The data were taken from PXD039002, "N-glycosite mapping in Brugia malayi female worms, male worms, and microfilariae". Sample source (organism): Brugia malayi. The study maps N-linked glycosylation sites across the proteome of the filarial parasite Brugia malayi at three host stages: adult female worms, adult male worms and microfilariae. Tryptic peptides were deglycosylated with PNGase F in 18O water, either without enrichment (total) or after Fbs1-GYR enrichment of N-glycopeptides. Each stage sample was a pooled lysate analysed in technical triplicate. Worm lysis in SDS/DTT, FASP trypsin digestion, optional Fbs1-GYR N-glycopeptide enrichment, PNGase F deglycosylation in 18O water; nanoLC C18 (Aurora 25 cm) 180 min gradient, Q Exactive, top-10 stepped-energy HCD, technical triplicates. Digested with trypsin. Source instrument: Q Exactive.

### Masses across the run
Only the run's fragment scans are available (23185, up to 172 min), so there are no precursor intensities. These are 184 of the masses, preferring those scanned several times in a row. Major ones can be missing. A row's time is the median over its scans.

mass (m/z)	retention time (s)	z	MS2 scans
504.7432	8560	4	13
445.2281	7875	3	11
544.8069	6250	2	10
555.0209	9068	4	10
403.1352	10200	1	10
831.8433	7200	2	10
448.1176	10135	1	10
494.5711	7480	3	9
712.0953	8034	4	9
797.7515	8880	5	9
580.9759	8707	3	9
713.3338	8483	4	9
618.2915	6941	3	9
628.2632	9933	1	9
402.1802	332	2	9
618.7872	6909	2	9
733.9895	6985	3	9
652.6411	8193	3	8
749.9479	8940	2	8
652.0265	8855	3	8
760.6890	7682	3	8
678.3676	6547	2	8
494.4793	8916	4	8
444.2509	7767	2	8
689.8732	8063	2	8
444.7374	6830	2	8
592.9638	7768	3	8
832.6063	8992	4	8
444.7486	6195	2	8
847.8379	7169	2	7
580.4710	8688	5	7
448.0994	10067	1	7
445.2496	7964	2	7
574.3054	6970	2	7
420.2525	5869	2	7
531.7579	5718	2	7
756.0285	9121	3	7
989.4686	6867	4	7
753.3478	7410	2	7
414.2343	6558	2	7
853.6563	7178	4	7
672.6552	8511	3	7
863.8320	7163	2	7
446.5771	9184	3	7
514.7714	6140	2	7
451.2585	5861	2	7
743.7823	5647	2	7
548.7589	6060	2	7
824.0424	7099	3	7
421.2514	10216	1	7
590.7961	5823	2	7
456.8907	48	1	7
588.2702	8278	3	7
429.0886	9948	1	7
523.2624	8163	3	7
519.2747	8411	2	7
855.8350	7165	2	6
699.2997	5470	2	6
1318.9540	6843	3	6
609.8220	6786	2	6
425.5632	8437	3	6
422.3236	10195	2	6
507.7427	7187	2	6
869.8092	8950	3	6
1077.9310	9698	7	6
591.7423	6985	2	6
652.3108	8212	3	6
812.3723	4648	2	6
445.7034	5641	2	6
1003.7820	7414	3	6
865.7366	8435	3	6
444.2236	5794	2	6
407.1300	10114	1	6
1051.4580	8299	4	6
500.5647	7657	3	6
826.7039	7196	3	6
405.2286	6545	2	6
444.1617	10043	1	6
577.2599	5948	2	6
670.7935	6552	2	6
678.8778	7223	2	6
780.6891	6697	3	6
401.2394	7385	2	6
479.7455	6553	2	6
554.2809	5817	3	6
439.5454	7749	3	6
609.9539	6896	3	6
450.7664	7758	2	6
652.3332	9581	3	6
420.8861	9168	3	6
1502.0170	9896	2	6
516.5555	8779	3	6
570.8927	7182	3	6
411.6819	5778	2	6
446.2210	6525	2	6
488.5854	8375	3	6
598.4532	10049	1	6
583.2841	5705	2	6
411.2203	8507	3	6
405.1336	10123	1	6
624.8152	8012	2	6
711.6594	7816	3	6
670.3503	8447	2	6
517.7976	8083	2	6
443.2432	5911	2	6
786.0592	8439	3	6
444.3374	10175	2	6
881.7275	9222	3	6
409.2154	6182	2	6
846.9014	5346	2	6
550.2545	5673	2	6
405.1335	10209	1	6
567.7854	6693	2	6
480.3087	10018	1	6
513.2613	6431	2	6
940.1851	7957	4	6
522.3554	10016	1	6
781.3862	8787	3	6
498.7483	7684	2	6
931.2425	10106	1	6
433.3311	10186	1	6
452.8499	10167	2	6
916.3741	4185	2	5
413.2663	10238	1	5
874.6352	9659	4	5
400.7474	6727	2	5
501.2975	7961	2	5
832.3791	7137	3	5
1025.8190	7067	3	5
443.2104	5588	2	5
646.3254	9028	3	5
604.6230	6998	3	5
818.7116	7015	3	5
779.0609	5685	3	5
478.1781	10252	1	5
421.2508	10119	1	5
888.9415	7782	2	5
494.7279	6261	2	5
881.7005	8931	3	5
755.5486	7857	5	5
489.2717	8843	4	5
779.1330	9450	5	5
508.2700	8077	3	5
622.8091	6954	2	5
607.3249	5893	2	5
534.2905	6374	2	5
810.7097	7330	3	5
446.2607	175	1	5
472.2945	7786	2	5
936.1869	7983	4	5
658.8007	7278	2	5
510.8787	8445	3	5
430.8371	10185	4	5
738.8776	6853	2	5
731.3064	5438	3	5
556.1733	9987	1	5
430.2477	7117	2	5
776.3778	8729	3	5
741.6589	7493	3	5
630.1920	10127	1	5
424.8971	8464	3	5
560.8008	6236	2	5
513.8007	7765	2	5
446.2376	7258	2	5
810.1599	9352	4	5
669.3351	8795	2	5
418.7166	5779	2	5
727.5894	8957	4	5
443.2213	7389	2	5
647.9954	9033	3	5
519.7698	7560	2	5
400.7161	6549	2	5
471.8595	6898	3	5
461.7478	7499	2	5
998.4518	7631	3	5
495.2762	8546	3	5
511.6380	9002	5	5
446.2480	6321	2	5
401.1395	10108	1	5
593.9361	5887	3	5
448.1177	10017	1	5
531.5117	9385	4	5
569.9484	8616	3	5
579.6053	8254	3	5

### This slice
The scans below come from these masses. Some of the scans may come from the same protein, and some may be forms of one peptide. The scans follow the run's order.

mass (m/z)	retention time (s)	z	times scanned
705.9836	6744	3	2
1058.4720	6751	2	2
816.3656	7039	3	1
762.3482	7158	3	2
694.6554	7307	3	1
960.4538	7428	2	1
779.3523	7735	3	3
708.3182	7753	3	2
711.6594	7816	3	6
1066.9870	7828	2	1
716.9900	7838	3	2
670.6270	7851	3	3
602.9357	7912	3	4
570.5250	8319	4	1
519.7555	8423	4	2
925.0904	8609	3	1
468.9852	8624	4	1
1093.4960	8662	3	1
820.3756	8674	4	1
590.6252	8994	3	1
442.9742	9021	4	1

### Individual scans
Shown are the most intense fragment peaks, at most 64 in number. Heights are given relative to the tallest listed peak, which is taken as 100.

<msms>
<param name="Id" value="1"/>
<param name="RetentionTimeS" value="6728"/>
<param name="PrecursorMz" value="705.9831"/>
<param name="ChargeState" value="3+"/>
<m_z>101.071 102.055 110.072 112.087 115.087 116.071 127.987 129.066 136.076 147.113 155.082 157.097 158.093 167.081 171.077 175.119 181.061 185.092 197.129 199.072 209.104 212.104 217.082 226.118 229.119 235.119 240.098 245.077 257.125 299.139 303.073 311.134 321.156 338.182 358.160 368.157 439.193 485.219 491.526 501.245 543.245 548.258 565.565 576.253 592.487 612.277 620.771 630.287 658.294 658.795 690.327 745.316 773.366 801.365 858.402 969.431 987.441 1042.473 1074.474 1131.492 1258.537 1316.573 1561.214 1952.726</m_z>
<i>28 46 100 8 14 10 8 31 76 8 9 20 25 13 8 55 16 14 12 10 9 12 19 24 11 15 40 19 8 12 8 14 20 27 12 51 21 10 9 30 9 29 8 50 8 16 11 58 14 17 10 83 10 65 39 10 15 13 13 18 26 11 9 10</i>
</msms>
Labelled peaks: 175.119 (y1), 338.182 (y2), 501.245 (y3), 630.287 (y4), 745.316 (y5), 858.402 (y6), 987.441 (y7), 1074.474 (y8), 1131.492 (y9), 658.294 (y11²⁺), 240.098 (b2), 368.157 (b3), 439.193 (b4), 576.253 (b5), 801.365 (b7), 1042.473 (b10), 1258.537 (b12), 158.093 (y1-NH3), 321.156 (y2-NH3), 612.277 (y4-H2O), 969.431 (y7-H2O), 485.219 (y7-H2O²⁺), 620.771 (b12-H2O²⁺), 212.104 (a2), 548.258 (a5), 773.366 (a7), 157.097 (internal-PS-CO), 167.081 (internal-PS-H2O), 185.092 (internal-PS), 199.072 (internal-SE-H2O), 209.104 (internal-AH), 217.082 (internal-SE), 226.118 (internal-PQ), 229.119 (internal-LD), 235.119 (internal-HP), 245.077 (internal-DE), 257.125 (internal-QQ), 358.160 (internal-ELD), 101.071 (immonium Q), 102.055 (immonium E), 110.072 (immonium H), 112.087 (immonium R-NH3), 136.076 (immonium Y), 658.795 (y11²⁺ M+1)
Best hit: [-17.0265]-QQQAHPQPSGSELDEYYR (prob. 99%)

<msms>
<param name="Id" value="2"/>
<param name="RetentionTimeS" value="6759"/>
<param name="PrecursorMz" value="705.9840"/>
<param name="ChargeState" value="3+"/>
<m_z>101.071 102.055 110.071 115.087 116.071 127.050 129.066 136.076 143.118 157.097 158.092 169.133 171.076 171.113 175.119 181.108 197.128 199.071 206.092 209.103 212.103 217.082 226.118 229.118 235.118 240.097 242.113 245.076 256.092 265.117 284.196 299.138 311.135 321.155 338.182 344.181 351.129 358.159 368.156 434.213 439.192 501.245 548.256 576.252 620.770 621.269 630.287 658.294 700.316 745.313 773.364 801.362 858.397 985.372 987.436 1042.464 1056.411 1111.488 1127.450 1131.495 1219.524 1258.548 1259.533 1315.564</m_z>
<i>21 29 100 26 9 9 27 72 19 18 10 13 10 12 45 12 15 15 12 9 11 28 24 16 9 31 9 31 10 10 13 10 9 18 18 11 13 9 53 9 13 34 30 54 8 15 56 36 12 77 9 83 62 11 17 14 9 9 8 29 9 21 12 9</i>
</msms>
The same precursor as scan 1. The peaks in common include scan 1's y2, y3, y4, y5, y6, y7, y9 and y11²⁺.
Labelled peaks: 175.119 (y1), 338.182 (y2), 501.245 (y3), 630.287 (y4), 745.313 (y5), 858.397 (y6), 987.436 (y7), 1131.495 (y9), 658.294 (y11²⁺), 240.097 (b2), 368.156 (b3), 439.192 (b4), 576.252 (b5), 801.362 (b7), 1042.464 (b10), 1258.548 (b12), 158.092 (y1-NH3), 321.155 (y2-NH3), 351.129 (b3-NH3), 1111.488 (b11-H2O), 620.770 (b12-H2O²⁺), 212.103 (a2), 548.256 (a5), 773.364 (a7), 181.108 (internal-AH-CO), 199.071 (internal-SE-H2O), 209.103 (internal-AH), 217.082 (internal-SE), 226.118 (internal-PQ), 229.118 (internal-LD), 235.118 (internal-HP), 242.113 (internal-PSG), 245.076 (internal-DE), 358.159 (internal-ELD), 434.213 (internal-QAHP), 101.071 (immonium Q), 102.055 (immonium E), 110.071 (immonium H), 136.076 (immonium Y)
Best hit: [-17.0265]-QQQAHPQPSGSELDEYYR (prob. 99%)
Further peaks fit a co-eluting peptide: GILAADESTGSM[+15.9949]DK/2 at m/z 705.82, with 171.113 (b2), 284.196 (b3), 985.372 (y9), 1056.411 (y10), 1127.450 (y11)

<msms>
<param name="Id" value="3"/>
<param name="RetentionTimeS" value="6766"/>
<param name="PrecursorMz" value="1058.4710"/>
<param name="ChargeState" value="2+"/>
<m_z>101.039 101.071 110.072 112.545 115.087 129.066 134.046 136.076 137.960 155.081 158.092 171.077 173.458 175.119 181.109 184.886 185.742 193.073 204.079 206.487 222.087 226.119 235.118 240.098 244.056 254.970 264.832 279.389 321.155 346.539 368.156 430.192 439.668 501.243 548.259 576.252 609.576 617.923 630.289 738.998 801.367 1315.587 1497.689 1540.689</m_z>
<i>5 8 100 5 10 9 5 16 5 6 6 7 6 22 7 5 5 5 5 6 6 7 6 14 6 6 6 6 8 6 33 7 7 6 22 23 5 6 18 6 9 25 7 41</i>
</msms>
Same neutral mass as scan 1, at another charge. The peaks in common include that scan's b2, b3, b5, b7, y1, y3 and y4.
Labelled peaks: 175.119 (y1), 501.243 (y3), 630.289 (y4), 1315.587 (y11), 1540.689 (y13), 240.098 (b2), 368.156 (b3), 576.252 (b5), 801.367 (b7), 158.092 (y1-NH3), 321.155 (y2-NH3), 222.087 (b2-H2O), 548.259 (a5), 226.119 (internal-PQ), 235.118 (internal-HP), 101.071 (immonium Q), 110.072 (immonium H), 136.076 (immonium Y)
Best hit: [-17.0265]-QQQAHPQPSGSELDEYYR (prob. 90%)

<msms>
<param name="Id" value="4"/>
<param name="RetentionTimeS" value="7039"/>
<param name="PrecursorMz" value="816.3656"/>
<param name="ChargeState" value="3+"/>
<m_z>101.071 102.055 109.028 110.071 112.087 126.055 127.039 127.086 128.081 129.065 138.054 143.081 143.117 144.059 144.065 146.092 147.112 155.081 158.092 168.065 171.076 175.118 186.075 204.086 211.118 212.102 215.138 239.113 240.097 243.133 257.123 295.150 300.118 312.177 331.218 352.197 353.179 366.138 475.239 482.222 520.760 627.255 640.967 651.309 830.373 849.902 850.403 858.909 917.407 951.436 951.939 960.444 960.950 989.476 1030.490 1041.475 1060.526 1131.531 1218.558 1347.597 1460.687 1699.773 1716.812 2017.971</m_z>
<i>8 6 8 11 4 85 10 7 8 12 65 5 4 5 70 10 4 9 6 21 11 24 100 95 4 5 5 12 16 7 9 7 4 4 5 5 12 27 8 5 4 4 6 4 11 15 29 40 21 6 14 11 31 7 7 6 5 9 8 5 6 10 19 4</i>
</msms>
Labelled peaks: 175.118 (y1), 312.177 (y2), 475.239 (y3), 830.373 (y6), 917.407 (y7), 1030.490 (y8), 1131.531 (y9), 1218.558 (y10), 1460.687 (y12), 257.123 (b2), 158.092 (y1-NH3), 295.150 (y2-NH3), 239.113 (b2-H2O), 240.097 (b2-NH3), 352.197 (b3-H2O), 353.179 (b3-NH3), 482.222 (b4-NH3), 101.071 (a1), 138.054 (HexNAc fragment), 144.065 (HexNAc fragment), 168.065 (HexNAc-2H2O), 186.075 (HexNAc-H2O), 204.086 (HexNAc), 366.138 (HexHexNAc), 858.909 (Y0²⁺), 960.444 (Y1²⁺), 1716.812 (Y0), 215.138 (internal-TI), 243.133 (internal-LE), 102.055 (immonium E), 110.071 (immonium H), 112.087 (immonium R-NH3)
Best hit: QQLESTISPEEYHR and O-linked sugar of composition HexNAc2Hex2 (+730.264 Da), position not fixed by the fragments (prob. 90%)

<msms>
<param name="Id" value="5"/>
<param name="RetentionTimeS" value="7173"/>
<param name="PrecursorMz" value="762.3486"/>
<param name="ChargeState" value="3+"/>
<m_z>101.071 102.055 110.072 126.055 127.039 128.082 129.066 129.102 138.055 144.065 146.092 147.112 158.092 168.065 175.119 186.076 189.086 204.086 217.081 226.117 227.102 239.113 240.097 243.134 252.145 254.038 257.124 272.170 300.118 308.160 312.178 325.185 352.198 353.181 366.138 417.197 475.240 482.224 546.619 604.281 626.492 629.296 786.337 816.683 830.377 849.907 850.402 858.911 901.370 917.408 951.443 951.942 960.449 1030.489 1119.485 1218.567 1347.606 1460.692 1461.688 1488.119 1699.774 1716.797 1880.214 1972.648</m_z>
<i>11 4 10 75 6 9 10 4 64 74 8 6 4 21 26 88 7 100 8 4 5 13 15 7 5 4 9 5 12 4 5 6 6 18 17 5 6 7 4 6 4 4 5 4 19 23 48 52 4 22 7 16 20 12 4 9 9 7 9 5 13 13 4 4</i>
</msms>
Labelled peaks: 175.119 (y1), 312.178 (y2), 475.240 (y3), 604.281 (y4), 830.377 (y6), 917.408 (y7), 1030.489 (y8), 1218.567 (y10), 1347.606 (y11), 1460.692 (y12), 257.124 (b2), 158.092 (y1-NH3), 239.113 (b2-H2O), 240.097 (b2-NH3), 352.198 (b3-H2O), 353.181 (b3-NH3), 482.224 (b4-NH3), 101.071 (a1), 138.055 (HexNAc fragment), 144.065 (HexNAc fragment), 168.065 (HexNAc-2H2O), 186.076 (HexNAc-H2O), 204.086 (HexNAc), 366.138 (HexHexNAc), 858.911 (Y0²⁺), 960.449 (Y1²⁺), 1716.797 (Y0), 189.086 (internal-ST), 217.081 (internal-ES), 227.102 (internal-PE), 243.134 (internal-LE), 102.055 (immonium E), 110.072 (immonium H), 1461.688 (y12 M+1)
Best hit: QQLESTISPEEYHR, carrying O-linked sugar of composition HexNAc2Hex1 (+568.212 Da) at an undetermined site (prob. 90%)

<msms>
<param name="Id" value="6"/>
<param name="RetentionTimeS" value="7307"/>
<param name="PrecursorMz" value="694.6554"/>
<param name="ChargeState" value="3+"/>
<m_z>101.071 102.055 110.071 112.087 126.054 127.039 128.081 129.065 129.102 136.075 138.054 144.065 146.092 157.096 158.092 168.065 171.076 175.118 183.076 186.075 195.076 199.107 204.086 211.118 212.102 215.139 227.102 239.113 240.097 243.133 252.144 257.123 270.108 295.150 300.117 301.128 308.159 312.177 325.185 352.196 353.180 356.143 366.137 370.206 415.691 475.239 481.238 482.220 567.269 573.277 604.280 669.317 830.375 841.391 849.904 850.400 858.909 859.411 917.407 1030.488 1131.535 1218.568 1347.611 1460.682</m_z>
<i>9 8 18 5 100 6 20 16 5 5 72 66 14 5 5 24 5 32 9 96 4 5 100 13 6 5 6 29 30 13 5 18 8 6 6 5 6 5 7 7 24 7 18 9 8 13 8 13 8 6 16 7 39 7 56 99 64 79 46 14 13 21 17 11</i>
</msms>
Labelled peaks: 175.118 (y1), 312.177 (y2), 475.239 (y3), 604.280 (y4), 830.375 (y6), 415.691 (y6²⁺), 917.407 (y7), 1030.488 (y8), 1131.535 (y9), 1218.568 (y10), 1347.611 (y11), 1460.682 (y12), 257.123 (b2), 370.206 (b3), 158.092 (y1-NH3), 295.150 (y2-NH3), 239.113 (b2-H2O), 240.097 (b2-NH3), 352.196 (b3-H2O), 353.180 (b3-NH3), 481.238 (b4-H2O), 482.220 (b4-NH3), 669.317 (b6-H2O), 101.071 (a1), 138.054 (HexNAc fragment), 144.065 (HexNAc fragment), 168.065 (HexNAc-2H2O), 186.075 (HexNAc-H2O), 204.086 (HexNAc), 366.137 (HexHexNAc), 858.909 (Y0²⁺), 199.107 (internal-PE-CO), 215.139 (internal-TI), 227.102 (internal-PE), 243.133 (internal-LE), 301.128 (internal-YH), 356.143 (internal-PEE), 102.055 (immonium E), 110.071 (immonium H), 112.087 (immonium R-NH3), 136.075 (immonium Y), 859.411 (Y0²⁺ M+1)
Best hit: QQLESTISPEEYHR plus O-linked sugar of composition HexNAc1Hex1 (+365.132 Da), site not determined (prob. 90%)

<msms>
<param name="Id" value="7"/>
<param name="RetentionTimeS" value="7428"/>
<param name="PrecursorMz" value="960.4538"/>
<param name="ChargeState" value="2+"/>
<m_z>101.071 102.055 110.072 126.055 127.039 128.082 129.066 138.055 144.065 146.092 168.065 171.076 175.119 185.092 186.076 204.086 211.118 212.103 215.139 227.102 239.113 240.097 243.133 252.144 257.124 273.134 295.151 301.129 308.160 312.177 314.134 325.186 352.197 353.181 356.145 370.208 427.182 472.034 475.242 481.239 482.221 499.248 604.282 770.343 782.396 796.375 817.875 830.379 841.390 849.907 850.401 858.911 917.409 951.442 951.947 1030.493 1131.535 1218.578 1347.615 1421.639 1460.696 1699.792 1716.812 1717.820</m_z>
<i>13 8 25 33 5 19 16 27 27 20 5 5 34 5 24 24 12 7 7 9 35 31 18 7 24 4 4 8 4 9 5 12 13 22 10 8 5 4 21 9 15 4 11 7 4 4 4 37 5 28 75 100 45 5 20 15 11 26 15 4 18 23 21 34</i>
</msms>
Labelled peaks: 175.119 (y1), 312.177 (y2), 475.242 (y3), 604.282 (y4), 830.379 (y6), 917.409 (y7), 1030.493 (y8), 1131.535 (y9), 1218.578 (y10), 1347.615 (y11), 1460.696 (y12), 257.124 (b2), 370.208 (b3), 499.248 (b4), 295.151 (y2-NH3), 239.113 (b2-H2O), 240.097 (b2-NH3), 352.197 (b3-H2O), 353.181 (b3-NH3), 481.239 (b4-H2O), 482.221 (b4-NH3), 782.396 (b7-H2O), 101.071 (a1), 138.055 (HexNAc fragment), 144.065 (HexNAc fragment), 168.065 (HexNAc-2H2O), 186.076 (HexNAc-H2O), 204.086 (HexNAc), 858.911 (Y0²⁺), 1716.812 (Y0), 185.092 (internal-SP), 215.139 (internal-TI), 227.102 (internal-PE), 243.133 (internal-LE), 273.134 (internal-YH-CO), 301.129 (internal-YH), 314.134 (internal-SPE), 356.145 (internal-PEE), 102.055 (immonium E), 110.072 (immonium H), 1717.820 (Y0 M+1)
Best hit: QQLESTISPEEYHR with O-linked sugar of composition HexNAc1 (+203.079 Da) (unlocalised) (prob. 90%)

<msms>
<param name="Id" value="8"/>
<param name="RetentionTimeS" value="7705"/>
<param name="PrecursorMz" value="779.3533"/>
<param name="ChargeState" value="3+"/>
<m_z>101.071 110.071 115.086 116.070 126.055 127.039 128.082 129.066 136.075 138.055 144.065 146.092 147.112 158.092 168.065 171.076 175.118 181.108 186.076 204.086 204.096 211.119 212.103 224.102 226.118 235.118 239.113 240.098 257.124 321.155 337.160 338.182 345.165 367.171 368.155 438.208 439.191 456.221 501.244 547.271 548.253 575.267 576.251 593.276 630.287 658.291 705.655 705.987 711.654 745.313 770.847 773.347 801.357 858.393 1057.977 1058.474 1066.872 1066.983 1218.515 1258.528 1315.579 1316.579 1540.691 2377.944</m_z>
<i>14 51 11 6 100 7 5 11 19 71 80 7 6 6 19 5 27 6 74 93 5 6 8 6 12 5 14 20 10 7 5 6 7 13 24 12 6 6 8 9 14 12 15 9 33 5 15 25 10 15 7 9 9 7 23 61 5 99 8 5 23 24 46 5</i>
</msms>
Labelled peaks: 175.118 (y1), 338.182 (y2), 501.244 (y3), 630.287 (y4), 745.313 (y5), 858.393 (y6), 1218.515 (y10), 1315.579 (y11), 658.291 (y11²⁺), 1540.691 (y13), 770.847 (y13²⁺), 257.124 (b2), 456.221 (b4), 593.276 (b5), 158.092 (y1-NH3), 321.155 (y2-NH3), 239.113 (b2-H2O), 240.098 (b2-NH3), 367.171 (b3-H2O), 368.155 (b3-NH3), 438.208 (b4-H2O), 439.191 (b4-NH3), 575.267 (b5-H2O), 576.251 (b5-NH3), 801.357 (b7-NH3), 101.071 (a1), 138.055 (HexNAc fragment), 144.065 (HexNAc fragment), 168.065 (HexNAc-2H2O), 186.076 (HexNAc-H2O), 204.086 (HexNAc), 711.654 (Y0³⁺), 1066.983 (Y0²⁺), 226.118 (internal-PQ), 235.118 (internal-HP), 337.160 (internal-QAH), 110.071 (immonium H), 136.075 (immonium Y), 1316.579 (y11 M+1)
Best hit: QQQAHPQPSGSELDEYYR, carrying O-linked sugar of composition HexNAc1 (+203.079 Da) at an undetermined site (prob. 90%)

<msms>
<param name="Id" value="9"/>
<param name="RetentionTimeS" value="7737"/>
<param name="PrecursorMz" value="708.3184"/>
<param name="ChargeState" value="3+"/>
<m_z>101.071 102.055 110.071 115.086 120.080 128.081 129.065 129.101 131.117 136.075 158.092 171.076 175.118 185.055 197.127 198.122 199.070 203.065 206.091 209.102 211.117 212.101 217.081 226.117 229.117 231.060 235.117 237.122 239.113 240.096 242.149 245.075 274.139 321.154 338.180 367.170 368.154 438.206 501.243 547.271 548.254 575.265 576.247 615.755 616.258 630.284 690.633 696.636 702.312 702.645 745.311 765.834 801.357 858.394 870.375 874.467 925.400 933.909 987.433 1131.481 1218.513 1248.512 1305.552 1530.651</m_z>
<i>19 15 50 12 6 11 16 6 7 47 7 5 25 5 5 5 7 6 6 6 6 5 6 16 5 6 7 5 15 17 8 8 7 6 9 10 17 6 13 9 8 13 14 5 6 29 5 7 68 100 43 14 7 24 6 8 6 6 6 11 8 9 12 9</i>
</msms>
Labelled peaks: 175.118 (y1), 338.180 (y2), 501.243 (y3), 630.284 (y4), 745.311 (y5), 858.394 (y6), 987.433 (y7), 1131.481 (y9), 1218.513 (y10), 1305.552 (y11), 1530.651 (y13), 765.834 (y13²⁺), 933.909 (y16²⁺), 158.092 (y1-NH3), 321.154 (y2-NH3), 925.400 (y16-NH3²⁺), 239.113 (b2-H2O), 240.096 (b2-NH3), 367.170 (b3-H2O), 368.154 (b3-NH3), 438.206 (b4-H2O), 575.265 (b5-H2O), 576.247 (b5-NH3), 801.357 (b7-NH3), 1248.512 (b12-NH3), 101.071 (a1), 702.312 (prec-H2O³⁺), 702.645 (prec-NH3³⁺), 198.122 (internal-PQ-CO), 199.070 (internal-SE-H2O), 209.102 (internal-AH), 217.081 (internal-SE), 226.117 (internal-PQ), 229.117 (internal-LD), 235.117 (internal-HP), 245.075 (internal-DE), 102.055 (immonium E), 110.071 (immonium H), 136.075 (immonium Y)
Best hit: QQQAHPQSSGSELDEYYR (prob. 99%)

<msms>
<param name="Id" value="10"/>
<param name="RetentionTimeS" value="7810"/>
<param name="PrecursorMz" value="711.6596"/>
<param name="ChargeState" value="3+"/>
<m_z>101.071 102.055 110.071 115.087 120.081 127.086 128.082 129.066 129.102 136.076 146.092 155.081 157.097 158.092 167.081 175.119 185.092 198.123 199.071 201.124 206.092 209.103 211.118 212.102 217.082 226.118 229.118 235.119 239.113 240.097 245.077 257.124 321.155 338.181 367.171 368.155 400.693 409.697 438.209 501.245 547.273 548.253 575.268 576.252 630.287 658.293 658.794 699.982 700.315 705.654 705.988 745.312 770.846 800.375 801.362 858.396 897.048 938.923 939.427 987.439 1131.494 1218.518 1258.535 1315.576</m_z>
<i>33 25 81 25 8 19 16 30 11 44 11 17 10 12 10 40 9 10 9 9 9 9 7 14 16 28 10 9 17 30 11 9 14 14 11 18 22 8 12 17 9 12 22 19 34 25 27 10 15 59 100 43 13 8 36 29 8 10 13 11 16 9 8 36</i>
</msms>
Relative to scan 2, the neutral mass is about 17.03 Da heavier. The peaks in common include that scan's y2, y3, y4, y5, y6, y7, y9 and y11²⁺. Moved by the same mass: that scan's b2 to 257.124.
Labelled peaks: 175.119 (y1), 338.181 (y2), 501.245 (y3), 630.287 (y4), 745.312 (y5), 858.396 (y6), 987.439 (y7), 1131.494 (y9), 1218.518 (y10), 1315.576 (y11), 658.293 (y11²⁺), 770.846 (y13²⁺), 938.923 (y16²⁺), 257.124 (b2), 409.697 (b7²⁺), 158.092 (y1-NH3), 321.155 (y2-NH3), 239.113 (b2-H2O), 240.097 (b2-NH3), 367.171 (b3-H2O), 368.155 (b3-NH3), 438.209 (b4-H2O), 575.268 (b5-H2O), 576.252 (b5-NH3), 800.375 (b7-H2O), 801.362 (b7-NH3), 400.693 (b7-H2O²⁺), 1258.535 (b12-NH3), 101.071 (a1), 705.654 (prec-H2O³⁺), 705.988 (prec-NH3³⁺), 157.097 (internal-PS-CO), 167.081 (internal-PS-H2O), 185.092 (internal-PS), 198.123 (internal-PQ-CO), 199.071 (internal-SE-H2O), 201.124 (internal-LD-CO), 209.103 (internal-AH), 217.082 (internal-SE), 226.118 (internal-PQ), 229.118 (internal-LD), 235.119 (internal-HP), 245.077 (internal-DE), 102.055 (immonium E), 110.071 (immonium H), 136.076 (immonium Y), 658.794 (y11²⁺ M+1), 939.427 (y16²⁺ M+1)
Best hit: QQQAHPQPSGSELDEYYR (prob. 99%)

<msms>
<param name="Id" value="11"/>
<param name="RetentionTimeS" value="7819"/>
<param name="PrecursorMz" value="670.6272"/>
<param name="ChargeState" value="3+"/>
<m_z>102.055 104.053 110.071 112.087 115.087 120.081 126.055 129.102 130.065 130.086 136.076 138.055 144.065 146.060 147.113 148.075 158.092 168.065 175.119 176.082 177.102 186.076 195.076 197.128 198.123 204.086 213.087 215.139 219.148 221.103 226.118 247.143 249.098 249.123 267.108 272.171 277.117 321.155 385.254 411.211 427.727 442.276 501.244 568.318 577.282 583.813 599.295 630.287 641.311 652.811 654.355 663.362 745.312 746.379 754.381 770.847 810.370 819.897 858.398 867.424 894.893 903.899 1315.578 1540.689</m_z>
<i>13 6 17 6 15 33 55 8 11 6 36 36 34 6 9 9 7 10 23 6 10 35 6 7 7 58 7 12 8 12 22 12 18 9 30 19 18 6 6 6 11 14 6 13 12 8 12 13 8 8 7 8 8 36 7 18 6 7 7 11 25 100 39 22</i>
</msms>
Labelled peaks: 175.119 (y1), 501.244 (y3), 630.287 (y4), 745.312 (y5), 858.398 (y6), 1315.578 (y11), 1540.689 (y13), 770.847 (y13²⁺), 267.108 (b2), 158.092 (y1-NH3), 321.155 (y2-NH3), 249.098 (b2-H2O), 102.055 (a1), 138.055 (HexNAc fragment), 144.065 (HexNAc fragment), 168.065 (HexNAc-2H2O), 186.076 (HexNAc-H2O), 204.086 (HexNAc), 903.899 (Y0²⁺), 198.123 (internal-PQ-CO), 226.118 (internal-PQ), 110.071 (immonium H), 112.087 (immonium R-NH3), 136.076 (immonium Y)
Best hit: EHPQPSGSELDEYYR with O-linked sugar of composition HexNAc1 (+203.079 Da) (unlocalised) (prob. 90%)

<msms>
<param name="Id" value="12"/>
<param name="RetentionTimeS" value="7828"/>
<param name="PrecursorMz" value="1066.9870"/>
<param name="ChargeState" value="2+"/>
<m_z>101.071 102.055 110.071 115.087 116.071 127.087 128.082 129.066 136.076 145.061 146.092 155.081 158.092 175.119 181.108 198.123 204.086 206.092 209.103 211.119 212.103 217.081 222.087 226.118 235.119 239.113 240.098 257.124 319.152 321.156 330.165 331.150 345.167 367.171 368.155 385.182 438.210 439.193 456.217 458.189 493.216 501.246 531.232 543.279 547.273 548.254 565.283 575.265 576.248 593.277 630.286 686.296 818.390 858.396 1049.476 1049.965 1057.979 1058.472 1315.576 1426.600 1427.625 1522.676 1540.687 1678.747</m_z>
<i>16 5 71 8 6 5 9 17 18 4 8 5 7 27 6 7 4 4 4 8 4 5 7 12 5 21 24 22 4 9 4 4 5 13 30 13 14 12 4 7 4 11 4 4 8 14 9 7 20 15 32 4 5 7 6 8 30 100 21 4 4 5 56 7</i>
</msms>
Same neutral mass as scan 10, at another charge and at about the same time. Shared peaks include that scan's b2, y1, y3, y4, y6 and y11.
Labelled peaks: 175.119 (y1), 501.246 (y3), 630.286 (y4), 858.396 (y6), 1315.576 (y11), 1540.687 (y13), 257.124 (b2), 385.182 (b3), 456.217 (b4), 593.277 (b5), 818.390 (b7), 158.092 (y1-NH3), 321.156 (y2-NH3), 1426.600 (y12-NH3), 1522.676 (y13-H2O), 239.113 (b2-H2O), 240.098 (b2-NH3), 367.171 (b3-H2O), 368.155 (b3-NH3), 438.210 (b4-H2O), 439.193 (b4-NH3), 575.265 (b5-H2O), 576.248 (b5-NH3), 101.071 (a1), 565.283 (a5), 1057.979 (prec-H2O²⁺), 1058.472 (prec-NH3²⁺), 145.061 (internal-SG), 181.108 (internal-AH-CO), 198.123 (internal-PQ-CO), 209.103 (internal-AH), 217.081 (internal-SE), 226.118 (internal-PQ), 235.119 (internal-HP), 330.165 (internal-SEL), 458.189 (internal-PSGSE), 102.055 (immonium E), 110.071 (immonium H), 136.076 (immonium Y)
Best hit: QQQAHPQPSGSELDEYYR (prob. 99%)

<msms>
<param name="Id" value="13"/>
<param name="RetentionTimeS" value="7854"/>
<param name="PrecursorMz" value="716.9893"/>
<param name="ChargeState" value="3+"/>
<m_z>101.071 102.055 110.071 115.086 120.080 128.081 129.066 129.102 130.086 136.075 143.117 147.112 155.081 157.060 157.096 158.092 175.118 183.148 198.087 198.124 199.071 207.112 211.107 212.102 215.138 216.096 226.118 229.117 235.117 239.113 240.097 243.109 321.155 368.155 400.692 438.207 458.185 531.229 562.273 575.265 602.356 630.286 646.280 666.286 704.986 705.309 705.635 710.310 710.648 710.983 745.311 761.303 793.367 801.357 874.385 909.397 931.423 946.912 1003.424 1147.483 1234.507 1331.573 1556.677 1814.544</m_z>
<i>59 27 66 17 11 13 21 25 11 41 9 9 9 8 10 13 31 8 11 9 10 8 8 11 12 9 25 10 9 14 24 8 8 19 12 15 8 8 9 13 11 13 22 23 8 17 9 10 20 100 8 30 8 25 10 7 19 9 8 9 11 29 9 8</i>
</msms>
Labelled peaks: nothing assigned
Best hit: unidentified

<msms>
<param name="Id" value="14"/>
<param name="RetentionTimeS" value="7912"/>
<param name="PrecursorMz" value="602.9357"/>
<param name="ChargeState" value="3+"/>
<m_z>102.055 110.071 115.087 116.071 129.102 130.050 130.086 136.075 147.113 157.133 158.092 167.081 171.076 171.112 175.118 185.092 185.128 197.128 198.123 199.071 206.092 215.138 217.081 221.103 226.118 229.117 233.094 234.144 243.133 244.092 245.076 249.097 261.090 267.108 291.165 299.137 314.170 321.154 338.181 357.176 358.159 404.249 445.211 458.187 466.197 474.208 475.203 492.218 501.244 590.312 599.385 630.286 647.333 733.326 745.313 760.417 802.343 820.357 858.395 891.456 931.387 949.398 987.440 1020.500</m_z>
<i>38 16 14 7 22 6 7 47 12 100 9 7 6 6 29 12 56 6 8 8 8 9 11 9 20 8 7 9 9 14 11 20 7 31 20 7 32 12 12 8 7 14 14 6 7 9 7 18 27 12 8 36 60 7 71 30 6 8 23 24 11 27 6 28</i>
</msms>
Labelled peaks: 175.118 (y1), 338.181 (y2), 501.244 (y3), 630.286 (y4), 745.313 (y5), 858.395 (y6), 987.440 (y7), 267.108 (b2), 492.218 (b4), 733.326 (b7), 820.357 (b8), 949.398 (b9), 475.203 (b9²⁺), 158.092 (y1-NH3), 321.154 (y2-NH3), 249.097 (b2-H2O), 474.208 (b4-H2O), 358.159 (b7-H2O²⁺), 802.343 (b8-H2O), 931.387 (b9-H2O), 466.197 (b9-H2O²⁺), 102.055 (a1), 167.081 (internal-PS-H2O), 185.092 (internal-PS), 198.123 (internal-PQ-CO), 199.071 (internal-SE-H2O), 215.138 (internal-EL-CO), 217.081 (internal-SE), 226.118 (internal-PQ), 229.117 (internal-LD), 243.133 (internal-EL), 245.076 (internal-DE), 458.187 (internal-PSGSE), 110.071 (immonium H), 136.075 (immonium Y)
Best hit: EHPQPSGSELDEYYR (prob. 99%)
Further peaks fit a co-eluting peptide: AIEMLGGELGSK/2 at m/z 602.81, with 147.113 (y1), 185.128 (b2), 234.144 (y2), 291.165 (y3), 314.170 (b3), 404.249 (y4), 445.211 (b4), 590.312 (y6), 647.333 (y7), 760.417 (y8), 891.456 (y9), 1020.500 (y10)

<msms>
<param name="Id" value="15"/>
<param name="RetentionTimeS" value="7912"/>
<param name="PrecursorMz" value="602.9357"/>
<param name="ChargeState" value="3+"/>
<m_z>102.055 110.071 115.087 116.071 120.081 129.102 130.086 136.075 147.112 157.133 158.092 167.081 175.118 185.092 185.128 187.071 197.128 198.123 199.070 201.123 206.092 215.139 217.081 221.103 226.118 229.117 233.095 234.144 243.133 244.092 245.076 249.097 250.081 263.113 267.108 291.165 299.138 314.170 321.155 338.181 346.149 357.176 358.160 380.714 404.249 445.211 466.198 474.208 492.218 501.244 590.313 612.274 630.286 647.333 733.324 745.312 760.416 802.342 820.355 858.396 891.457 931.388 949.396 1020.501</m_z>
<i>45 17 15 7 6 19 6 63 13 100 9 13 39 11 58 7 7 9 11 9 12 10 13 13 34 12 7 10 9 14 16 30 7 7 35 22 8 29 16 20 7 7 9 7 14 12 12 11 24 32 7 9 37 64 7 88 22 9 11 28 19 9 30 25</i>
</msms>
The same precursor as scan 14 and at about the same time. The peaks in common include scan 14's b8, b9, y1, y2, y3, y4, y5 and y6.
Labelled peaks: 175.118 (y1), 338.181 (y2), 501.244 (y3), 630.286 (y4), 745.312 (y5), 858.396 (y6), 267.108 (b2), 492.218 (b4), 733.324 (b7), 820.355 (b8), 949.396 (b9), 158.092 (y1-NH3), 321.155 (y2-NH3), 612.274 (y4-H2O), 249.097 (b2-H2O), 346.149 (b3-H2O), 474.208 (b4-H2O), 358.160 (b7-H2O²⁺), 802.342 (b8-H2O), 931.388 (b9-H2O), 466.198 (b9-H2O²⁺), 102.055 (a1), 167.081 (internal-PS-H2O), 185.092 (internal-PS), 198.123 (internal-PQ-CO), 199.070 (internal-SE-H2O), 201.123 (internal-LD-CO), 215.139 (internal-EL-CO), 217.081 (internal-SE), 226.118 (internal-PQ), 229.117 (internal-LD), 243.133 (internal-EL), 245.076 (internal-DE), 110.071 (immonium H), 136.075 (immonium Y)
Best hit: EHPQPSGSELDEYYR (prob. 99%)
Further peaks fit a co-eluting peptide: AIEMLGGELGSK/2 at m/z 602.81, with 147.112 (y1), 185.128 (b2), 234.144 (y2), 291.165 (y3), 314.170 (b3), 404.249 (y4), 445.211 (b4), 590.313 (y6), 647.333 (y7), 760.416 (y8), 891.457 (y9), 1020.501 (y10)

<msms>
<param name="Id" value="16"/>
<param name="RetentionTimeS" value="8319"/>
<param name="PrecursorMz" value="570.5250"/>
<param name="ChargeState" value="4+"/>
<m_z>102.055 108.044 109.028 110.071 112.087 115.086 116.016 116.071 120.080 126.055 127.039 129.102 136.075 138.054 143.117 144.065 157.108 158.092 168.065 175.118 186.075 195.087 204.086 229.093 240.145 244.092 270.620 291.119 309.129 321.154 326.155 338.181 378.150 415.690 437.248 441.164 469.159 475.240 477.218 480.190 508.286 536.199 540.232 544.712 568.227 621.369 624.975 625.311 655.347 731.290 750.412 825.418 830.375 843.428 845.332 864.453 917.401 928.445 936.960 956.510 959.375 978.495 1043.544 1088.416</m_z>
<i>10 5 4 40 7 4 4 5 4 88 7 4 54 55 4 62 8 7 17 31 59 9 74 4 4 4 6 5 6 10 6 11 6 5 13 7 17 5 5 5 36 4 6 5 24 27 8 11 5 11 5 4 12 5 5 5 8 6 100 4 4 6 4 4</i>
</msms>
Labelled peaks: 175.118 (y1), 475.240 (y3), 830.375 (y6), 415.690 (y6²⁺), 917.401 (y7), 655.347 (b5), 843.428 (b7), 956.510 (b8), 1043.544 (b9), 157.108 (y1-H2O), 158.092 (y1-NH3), 825.418 (b7-H2O), 138.054 (HexNAc fragment), 144.065 (HexNAc fragment), 168.065 (HexNAc-2H2O), 186.075 (HexNAc-H2O), 204.086 (HexNAc), 624.975 (Y0³⁺), 936.960 (Y0²⁺), 102.055 (immonium E), 110.071 (immonium H), 112.087 (immonium R-NH3), 136.075 (immonium Y), 625.311 (Y0³⁺ M+1)
Best hit: RQQLESTISPEEYHR plus O-linked sugar of composition HexNAc2 (+406.159 Da), site not determined (prob. 90%)

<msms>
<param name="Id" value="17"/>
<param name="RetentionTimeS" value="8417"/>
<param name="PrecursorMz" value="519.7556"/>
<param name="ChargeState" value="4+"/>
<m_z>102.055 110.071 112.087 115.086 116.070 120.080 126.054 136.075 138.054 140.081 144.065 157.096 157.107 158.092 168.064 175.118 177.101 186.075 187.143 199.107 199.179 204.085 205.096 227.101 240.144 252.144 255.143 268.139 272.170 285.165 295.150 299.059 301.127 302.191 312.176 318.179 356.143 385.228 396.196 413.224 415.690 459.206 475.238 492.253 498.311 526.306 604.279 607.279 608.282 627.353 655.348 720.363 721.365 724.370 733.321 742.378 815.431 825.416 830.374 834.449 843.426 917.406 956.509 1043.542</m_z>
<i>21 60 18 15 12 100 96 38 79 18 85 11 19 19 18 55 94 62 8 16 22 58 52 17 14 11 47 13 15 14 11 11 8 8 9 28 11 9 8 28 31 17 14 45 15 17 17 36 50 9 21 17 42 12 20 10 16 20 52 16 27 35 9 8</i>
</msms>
Labelled peaks: nothing assigned
Best hit: unknown

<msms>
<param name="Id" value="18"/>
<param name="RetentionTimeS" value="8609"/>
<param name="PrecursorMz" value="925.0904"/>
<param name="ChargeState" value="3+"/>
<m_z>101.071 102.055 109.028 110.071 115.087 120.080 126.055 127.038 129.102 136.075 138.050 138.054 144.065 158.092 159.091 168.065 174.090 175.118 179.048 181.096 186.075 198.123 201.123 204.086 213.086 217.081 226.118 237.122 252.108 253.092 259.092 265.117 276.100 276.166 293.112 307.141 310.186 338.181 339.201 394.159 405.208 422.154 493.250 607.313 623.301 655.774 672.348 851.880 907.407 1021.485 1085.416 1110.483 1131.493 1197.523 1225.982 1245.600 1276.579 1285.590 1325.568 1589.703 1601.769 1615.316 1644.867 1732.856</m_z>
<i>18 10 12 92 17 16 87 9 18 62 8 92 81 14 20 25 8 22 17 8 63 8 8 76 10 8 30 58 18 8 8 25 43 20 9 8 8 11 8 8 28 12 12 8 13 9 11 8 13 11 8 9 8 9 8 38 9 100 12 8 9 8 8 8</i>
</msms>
Labelled peaks: 175.118 (y1), 276.166 (y2), 405.208 (y3), 907.407 (y8), 1245.600 (y11), 623.301 (y11²⁺), 265.117 (b2), 394.159 (b3), 1197.523 (b9), 1325.568 (b10), 158.092 (y1-NH3), 252.108 (y4-NH3²⁺), 237.122 (a2), 138.054 (HexNAc fragment), 144.065 (HexNAc fragment), 168.065 (HexNAc-2H2O), 186.075 (HexNAc-H2O), 204.086 (HexNAc), 1285.590 (Y0²⁺), 198.123 (internal-QP-CO), 217.081 (internal-TD), 226.118 (internal-QP), 259.092 (internal-EE), 293.112 (internal-YE), 339.201 (internal-LQP), 422.154 (internal-YEE), 493.250 (internal-HNLQ), 101.071 (immonium Q), 102.055 (immonium E), 110.071 (immonium H), 120.080 (immonium F), 136.075 (immonium Y)
Best hit: TYEEYFHNLQPQLGQTTDETR, carrying O-linked sugar of composition HexNAc1 (+203.079 Da) at an undetermined site (prob. 90%)

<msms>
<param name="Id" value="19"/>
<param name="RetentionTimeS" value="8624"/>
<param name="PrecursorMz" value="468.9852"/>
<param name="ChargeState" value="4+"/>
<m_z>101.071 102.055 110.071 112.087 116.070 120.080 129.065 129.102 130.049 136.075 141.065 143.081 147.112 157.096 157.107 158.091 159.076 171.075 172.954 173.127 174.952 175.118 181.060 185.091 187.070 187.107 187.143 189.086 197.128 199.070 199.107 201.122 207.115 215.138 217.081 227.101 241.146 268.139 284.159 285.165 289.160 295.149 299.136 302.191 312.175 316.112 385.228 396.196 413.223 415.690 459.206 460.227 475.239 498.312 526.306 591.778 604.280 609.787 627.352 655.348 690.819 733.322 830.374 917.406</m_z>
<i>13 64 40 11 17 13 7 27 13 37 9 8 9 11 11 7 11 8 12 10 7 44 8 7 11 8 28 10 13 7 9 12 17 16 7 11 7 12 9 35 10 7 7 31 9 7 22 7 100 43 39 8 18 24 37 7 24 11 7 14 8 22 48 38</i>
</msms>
Labelled peaks: 175.118 (y1), 312.175 (y2), 475.239 (y3), 604.280 (y4), 733.322 (y5), 830.374 (y6), 415.690 (y6²⁺), 917.406 (y7), 459.206 (y7²⁺), 609.787 (y10²⁺), 285.165 (b2), 413.223 (b3), 207.115 (b3²⁺), 526.306 (b4), 655.348 (b5), 157.107 (y1-H2O), 158.091 (y1-NH3), 295.149 (y2-NH3), 268.139 (b2-NH3), 396.196 (b3-NH3), 385.228 (a3), 498.312 (a4), 627.352 (a5), 157.096 (internal-SP-CO), 171.075 (internal-ST-H2O), 173.127 (internal-IS-CO), 185.091 (internal-SP), 187.143 (internal-TI-CO), 189.086 (internal-ST), 197.128 (internal-TI-H2O), 199.070 (internal-ES-H2O), 199.107 (internal-PE-CO), 201.122 (internal-IS), 215.138 (internal-TI), 217.081 (internal-ES), 227.101 (internal-PE), 101.071 (immonium Q), 102.055 (immonium E), 110.071 (immonium H), 112.087 (immonium R-NH3), 136.075 (immonium Y)
Best hit: RQQLESTISPEEYHR (prob. 99%)

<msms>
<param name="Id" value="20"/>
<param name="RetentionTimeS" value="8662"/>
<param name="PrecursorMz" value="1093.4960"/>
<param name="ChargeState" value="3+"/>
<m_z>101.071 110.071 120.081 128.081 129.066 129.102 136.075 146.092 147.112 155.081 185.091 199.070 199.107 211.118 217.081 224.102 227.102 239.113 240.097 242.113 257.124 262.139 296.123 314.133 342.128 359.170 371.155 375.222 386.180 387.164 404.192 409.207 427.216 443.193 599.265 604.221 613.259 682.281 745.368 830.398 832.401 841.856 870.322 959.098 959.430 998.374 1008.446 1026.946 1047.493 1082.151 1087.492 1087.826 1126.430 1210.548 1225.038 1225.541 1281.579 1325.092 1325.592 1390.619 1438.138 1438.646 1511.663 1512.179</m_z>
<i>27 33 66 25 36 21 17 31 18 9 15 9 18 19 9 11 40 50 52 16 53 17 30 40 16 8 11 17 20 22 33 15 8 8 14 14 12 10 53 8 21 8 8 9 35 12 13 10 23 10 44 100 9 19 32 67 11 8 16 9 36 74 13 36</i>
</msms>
Labelled peaks: 147.112 (y1), 262.139 (y2), 375.222 (y3), 745.368 (y7), 832.401 (y8), 1047.493 (y10), 1210.548 (y11), 1225.038 (y21²⁺), 1281.579 (y22²⁺), 1325.092 (y23²⁺), 1438.138 (y25²⁺), 959.098 (y25³⁺), 257.124 (b2), 404.192 (b3), 830.398 (b7), 129.102 (y1-H2O), 239.113 (b2-H2O), 240.097 (b2-NH3), 386.180 (b3-H2O), 387.164 (b3-NH3), 613.259 (b5-NH3), 841.856 (b14-NH3²⁺), 101.071 (a1), 1087.492 (prec-H2O³⁺), 1087.826 (prec-NH3³⁺), 155.081 (internal-PG), 185.091 (internal-SP), 199.070 (internal-ES-H2O), 199.107 (internal-PE-CO), 217.081 (internal-ES), 224.102 (internal-SPG-H2O), 227.102 (internal-PE), 242.113 (internal-SPG), 296.123 (internal-PES-H2O), 314.133 (internal-PES), 342.128 (internal-PED), 371.155 (internal-PGSE), 427.216 (internal-PESL), 599.265 (internal-PGSELD), 604.221 (internal-PEDFN[+0.9840]), 110.071 (immonium H), 120.081 (immonium F), 136.075 (immonium Y), 1225.541 (y21²⁺ M+1), 1325.592 (y23²⁺ M+1), 1438.646 (y25²⁺ M+1)
Best hit: QQFPESLPEDFN[+0.9840]HEQQIYSQSPGSELDK (prob. 60%); or QQFPESLPEDFNHEQQ[+0.9840]IYSQSPGSELDK (prob. 10%); or QQFPESLPEDFNHEQ[+0.9840]QIYSQSPGSELDK (prob. 10%)

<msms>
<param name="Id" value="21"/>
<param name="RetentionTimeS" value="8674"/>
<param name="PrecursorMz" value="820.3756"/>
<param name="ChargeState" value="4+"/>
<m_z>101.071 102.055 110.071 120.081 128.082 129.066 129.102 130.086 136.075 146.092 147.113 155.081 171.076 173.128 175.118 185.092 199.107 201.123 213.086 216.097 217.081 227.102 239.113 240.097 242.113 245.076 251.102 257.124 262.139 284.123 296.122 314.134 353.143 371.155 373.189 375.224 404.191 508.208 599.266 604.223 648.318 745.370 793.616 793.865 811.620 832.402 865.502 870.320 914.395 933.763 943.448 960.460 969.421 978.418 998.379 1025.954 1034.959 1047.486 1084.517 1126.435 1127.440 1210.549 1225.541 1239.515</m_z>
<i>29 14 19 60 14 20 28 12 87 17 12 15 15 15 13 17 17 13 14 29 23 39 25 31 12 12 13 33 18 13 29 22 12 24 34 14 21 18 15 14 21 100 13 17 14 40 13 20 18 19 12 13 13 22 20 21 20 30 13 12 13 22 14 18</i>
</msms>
Labelled peaks: 147.113 (y1), 262.139 (y2), 375.224 (y3), 648.318 (y6), 745.370 (y7), 373.189 (y7²⁺), 832.402 (y8), 960.460 (y9), 1047.486 (y10), 1210.549 (y11), 257.124 (b2), 404.191 (b3), 914.395 (b15²⁺), 978.418 (b16²⁺), 1034.959 (b17²⁺), 129.102 (y1-H2O), 130.086 (y1-NH3), 239.113 (b2-H2O), 240.097 (b2-NH3), 969.421 (b16-H2O²⁺), 1025.954 (b17-H2O²⁺), 101.071 (a1), 155.081 (internal-PG), 173.128 (internal-SL-CO), 185.092 (internal-SP), 199.107 (internal-PE-CO), 201.123 (internal-SL), 216.097 (internal-SQ), 217.081 (internal-ES), 227.102 (internal-PE), 242.113 (internal-SPG), 245.076 (internal-ED), 251.102 (internal-YS), 296.122 (internal-PES-H2O), 314.134 (internal-PES), 371.155 (internal-PGSE), 599.266 (internal-PGSELD), 604.223 (internal-PEDFN[+0.9840]), 102.055 (immonium E), 110.071 (immonium H), 120.081 (immonium F), 136.075 (immonium Y)
Best hit: QQFPESLPEDFN[+0.9840]HEQQIYSQSPGSELDK (prob. 70%); or QQFPESLPEDFNHEQ[+0.9840]QIYSQSPGSELDK (prob. 5%)

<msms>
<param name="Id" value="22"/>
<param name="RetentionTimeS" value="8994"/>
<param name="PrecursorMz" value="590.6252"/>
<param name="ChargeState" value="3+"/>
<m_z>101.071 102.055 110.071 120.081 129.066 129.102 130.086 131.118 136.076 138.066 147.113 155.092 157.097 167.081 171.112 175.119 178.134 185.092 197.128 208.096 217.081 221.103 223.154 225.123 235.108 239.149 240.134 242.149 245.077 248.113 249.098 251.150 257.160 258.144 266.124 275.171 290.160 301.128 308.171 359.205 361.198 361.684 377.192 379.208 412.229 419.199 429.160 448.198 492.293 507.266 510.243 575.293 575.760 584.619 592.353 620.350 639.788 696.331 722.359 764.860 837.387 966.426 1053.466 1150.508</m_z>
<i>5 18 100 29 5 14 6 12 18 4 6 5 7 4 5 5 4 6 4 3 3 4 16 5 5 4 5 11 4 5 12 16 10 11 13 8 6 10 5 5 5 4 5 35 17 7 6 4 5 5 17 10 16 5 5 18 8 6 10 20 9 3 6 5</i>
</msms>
Labelled peaks: 147.113 (y1), 275.171 (y2), 412.229 (y3), 575.293 (y4), 722.359 (y5), 361.684 (y5²⁺), 837.387 (y6), 419.199 (y6²⁺), 966.426 (y7), 1053.466 (y8), 1150.508 (y9), 575.760 (y9²⁺), 639.788 (y11²⁺), 696.331 (y12²⁺), 764.860 (y13²⁺), 510.243 (y13³⁺), 242.149 (b2), 379.208 (b3), 492.293 (b4), 620.350 (b6), 359.205 (b7²⁺), 129.102 (y1-H2O), 130.086 (y1-NH3), 257.160 (y2-H2O), 258.144 (y2-NH3), 225.123 (b2-NH3), 361.198 (b3-H2O), 592.353 (a6), 584.619 (prec-H2O³⁺), 129.066 (internal-GA), 157.097 (internal-PS-CO), 167.081 (internal-PS-H2O), 171.112 (internal-LG), 185.092 (internal-PS), 217.081 (internal-SE), 223.154 (internal-HL-CO), 245.077 (internal-EN[+0.9840]), 251.150 (internal-HL), 266.124 (internal-QH), 301.128 (internal-YH), 308.171 (internal-HLG), 429.160 (internal-PSEN[+0.9840]), 448.198 (internal-FYH), 101.071 (immonium Q), 102.055 (immonium E), 110.071 (immonium H), 120.081 (immonium F), 136.076 (immonium Y)
Best hit: LQHLGAPSEN[+0.9840]FYHQK (prob. 99%)

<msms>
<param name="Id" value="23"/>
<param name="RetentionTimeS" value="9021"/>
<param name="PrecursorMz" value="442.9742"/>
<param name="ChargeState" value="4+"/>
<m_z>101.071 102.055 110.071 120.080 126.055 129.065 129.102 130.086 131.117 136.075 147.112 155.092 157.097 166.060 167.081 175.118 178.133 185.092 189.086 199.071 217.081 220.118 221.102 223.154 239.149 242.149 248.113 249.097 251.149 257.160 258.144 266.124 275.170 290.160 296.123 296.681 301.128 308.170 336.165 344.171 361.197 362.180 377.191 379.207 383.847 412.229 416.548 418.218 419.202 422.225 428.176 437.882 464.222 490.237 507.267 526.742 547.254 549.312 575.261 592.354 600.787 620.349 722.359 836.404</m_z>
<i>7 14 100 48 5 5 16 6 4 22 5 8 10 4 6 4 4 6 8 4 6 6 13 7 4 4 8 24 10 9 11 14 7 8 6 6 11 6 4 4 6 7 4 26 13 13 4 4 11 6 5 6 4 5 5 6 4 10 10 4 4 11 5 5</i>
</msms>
Relative to scan 22, this peptide measures about 0.99 Da lighter. Recurring here: scan 22's b2, b3, b6, y1, y2, y3 and y5. Moved by the same mass, divided by the ion's charge: scan 22's y6 to 836.404, y9²⁺ to 575.261.
Labelled peaks: 147.112 (y1), 275.170 (y2), 412.229 (y3), 722.359 (y5), 836.404 (y6), 526.742 (y8²⁺), 575.261 (y9²⁺), 383.847 (y9³⁺), 242.149 (b2), 379.207 (b3), 549.312 (b5), 620.349 (b6), 129.102 (y1-H2O), 130.086 (y1-NH3), 257.160 (y2-H2O), 258.144 (y2-NH3), 361.197 (b3-H2O), 362.180 (b3-NH3), 592.354 (a6), 129.065 (internal-GA), 157.097 (internal-PS-CO), 167.081 (internal-PS-H2O), 185.092 (internal-PS), 189.086 (internal-SE-CO), 199.071 (internal-SE-H2O), 217.081 (internal-SE), 223.154 (internal-HL-CO), 251.149 (internal-HL), 266.124 (internal-QH), 301.128 (internal-YH), 308.170 (internal-HLG), 428.176 (internal-PSEN), 101.071 (immonium Q), 102.055 (immonium E), 110.071 (immonium H), 120.080 (immonium F), 136.075 (immonium Y)
Best hit: LQHLGAPSENFYHQK (prob. 99%)

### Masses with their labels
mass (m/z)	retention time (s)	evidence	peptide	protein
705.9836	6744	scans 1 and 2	[-17.0265]-QQQAHPQPSGSELDEYYR	Thrombospondin type 1 domain containing protein (A0A4E9EZP8)
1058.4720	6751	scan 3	[-17.0265]-QQQAHPQPSGSELDEYYR	Thrombospondin type 1 domain containing protein (A0A4E9EZP8)
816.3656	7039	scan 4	QQLESTISPEEYHR, carrying O-linked sugar of composition HexNAc2Hex2 (+730.264 Da) at an undetermined site	Thrombospondin type 1 domain containing protein (A0A4E9EZP8)
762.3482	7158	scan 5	QQLESTISPEEYHR, carrying O-linked sugar of composition HexNAc2Hex1 (+568.212 Da) at an undetermined site	Thrombospondin type 1 domain containing protein (A0A4E9EZP8)
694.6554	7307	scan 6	QQLESTISPEEYHR with O-linked sugar of composition HexNAc1Hex1 (+365.132 Da); the site is not settled	Thrombospondin type 1 domain containing protein (A0A4E9EZP8)
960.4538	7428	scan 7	QQLESTISPEEYHR and O-linked sugar of composition HexNAc1 (+203.079 Da), position not fixed by the fragments	Thrombospondin type 1 domain containing protein (A0A4E9EZP8)
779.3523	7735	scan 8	QQQAHPQPSGSELDEYYR with O-linked sugar of composition HexNAc1 (+203.079 Da) (unlocalised)	Thrombospondin type 1 domain containing protein (A0A4E9EZP8)
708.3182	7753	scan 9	QQQAHPQSSGSELDEYYR	Thrombospondin type 1 domain containing protein (A0A4E9EZP8)
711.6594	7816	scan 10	QQQAHPQPSGSELDEYYR	Thrombospondin type 1 domain containing protein (A0A4E9EZP8)
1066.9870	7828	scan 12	QQQAHPQPSGSELDEYYR	Thrombospondin type 1 domain containing protein (A0A4E9EZP8)
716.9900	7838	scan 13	unassigned	-
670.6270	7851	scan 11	EHPQPSGSELDEYYR and O-linked sugar of composition HexNAc1 (+203.079 Da), position not fixed by the fragments	Thrombospondin type 1 domain containing protein (A0A4E9EZP8)
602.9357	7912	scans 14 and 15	EHPQPSGSELDEYYR	Thrombospondin type 1 domain containing protein (A0A4E9EZP8)
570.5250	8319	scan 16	RQQLESTISPEEYHR, carrying O-linked sugar of composition HexNAc2 (+406.159 Da) at an undetermined site	Thrombospondin type 1 domain containing protein (A0A4E9EZP8)
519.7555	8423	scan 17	unassigned	-
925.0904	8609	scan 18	TYEEYFHNLQPQLGQTTDETR plus O-linked sugar of composition HexNAc1 (+203.079 Da), site not determined	Thrombospondin type 1 domain containing protein (A0A4E9EZP8)
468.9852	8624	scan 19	RQQLESTISPEEYHR	Thrombospondin type 1 domain containing protein (A0A4E9EZP8)
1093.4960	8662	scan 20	QQFPESLPEDFN[+0.9840]HEQQIYSQSPGSELDK (uncertain)	Thrombospondin type 1 domain containing protein (A0A4E9EZP8), if the peptide is right
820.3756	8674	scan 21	QQFPESLPEDFN[+0.9840]HEQQIYSQSPGSELDK (uncertain)	Thrombospondin type 1 domain containing protein (A0A4E9EZP8), if the peptide is right
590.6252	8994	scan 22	LQHLGAPSEN[+0.9840]FYHQK	Thrombospondin type 1 domain containing protein (A0A4E9EZP8)
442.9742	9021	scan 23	LQHLGAPSENFYHQK	Thrombospondin type 1 domain containing protein (A0A4E9EZP8)

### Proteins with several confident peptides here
- Scans 1, 2, 3, 4, 5, 6, 7, 8, 9, 10, 11, 12, 14, 15, 16, 18, 19, 22 and 23: 7 peptides of Thrombospondin type 1 domain containing protein (Bm7870, A0A4E9EZP8). These scans cover residues 397-417, 575-589, 636-683 and 699-716 of its 1112 residues. Scans 20 and 21 may belong here too.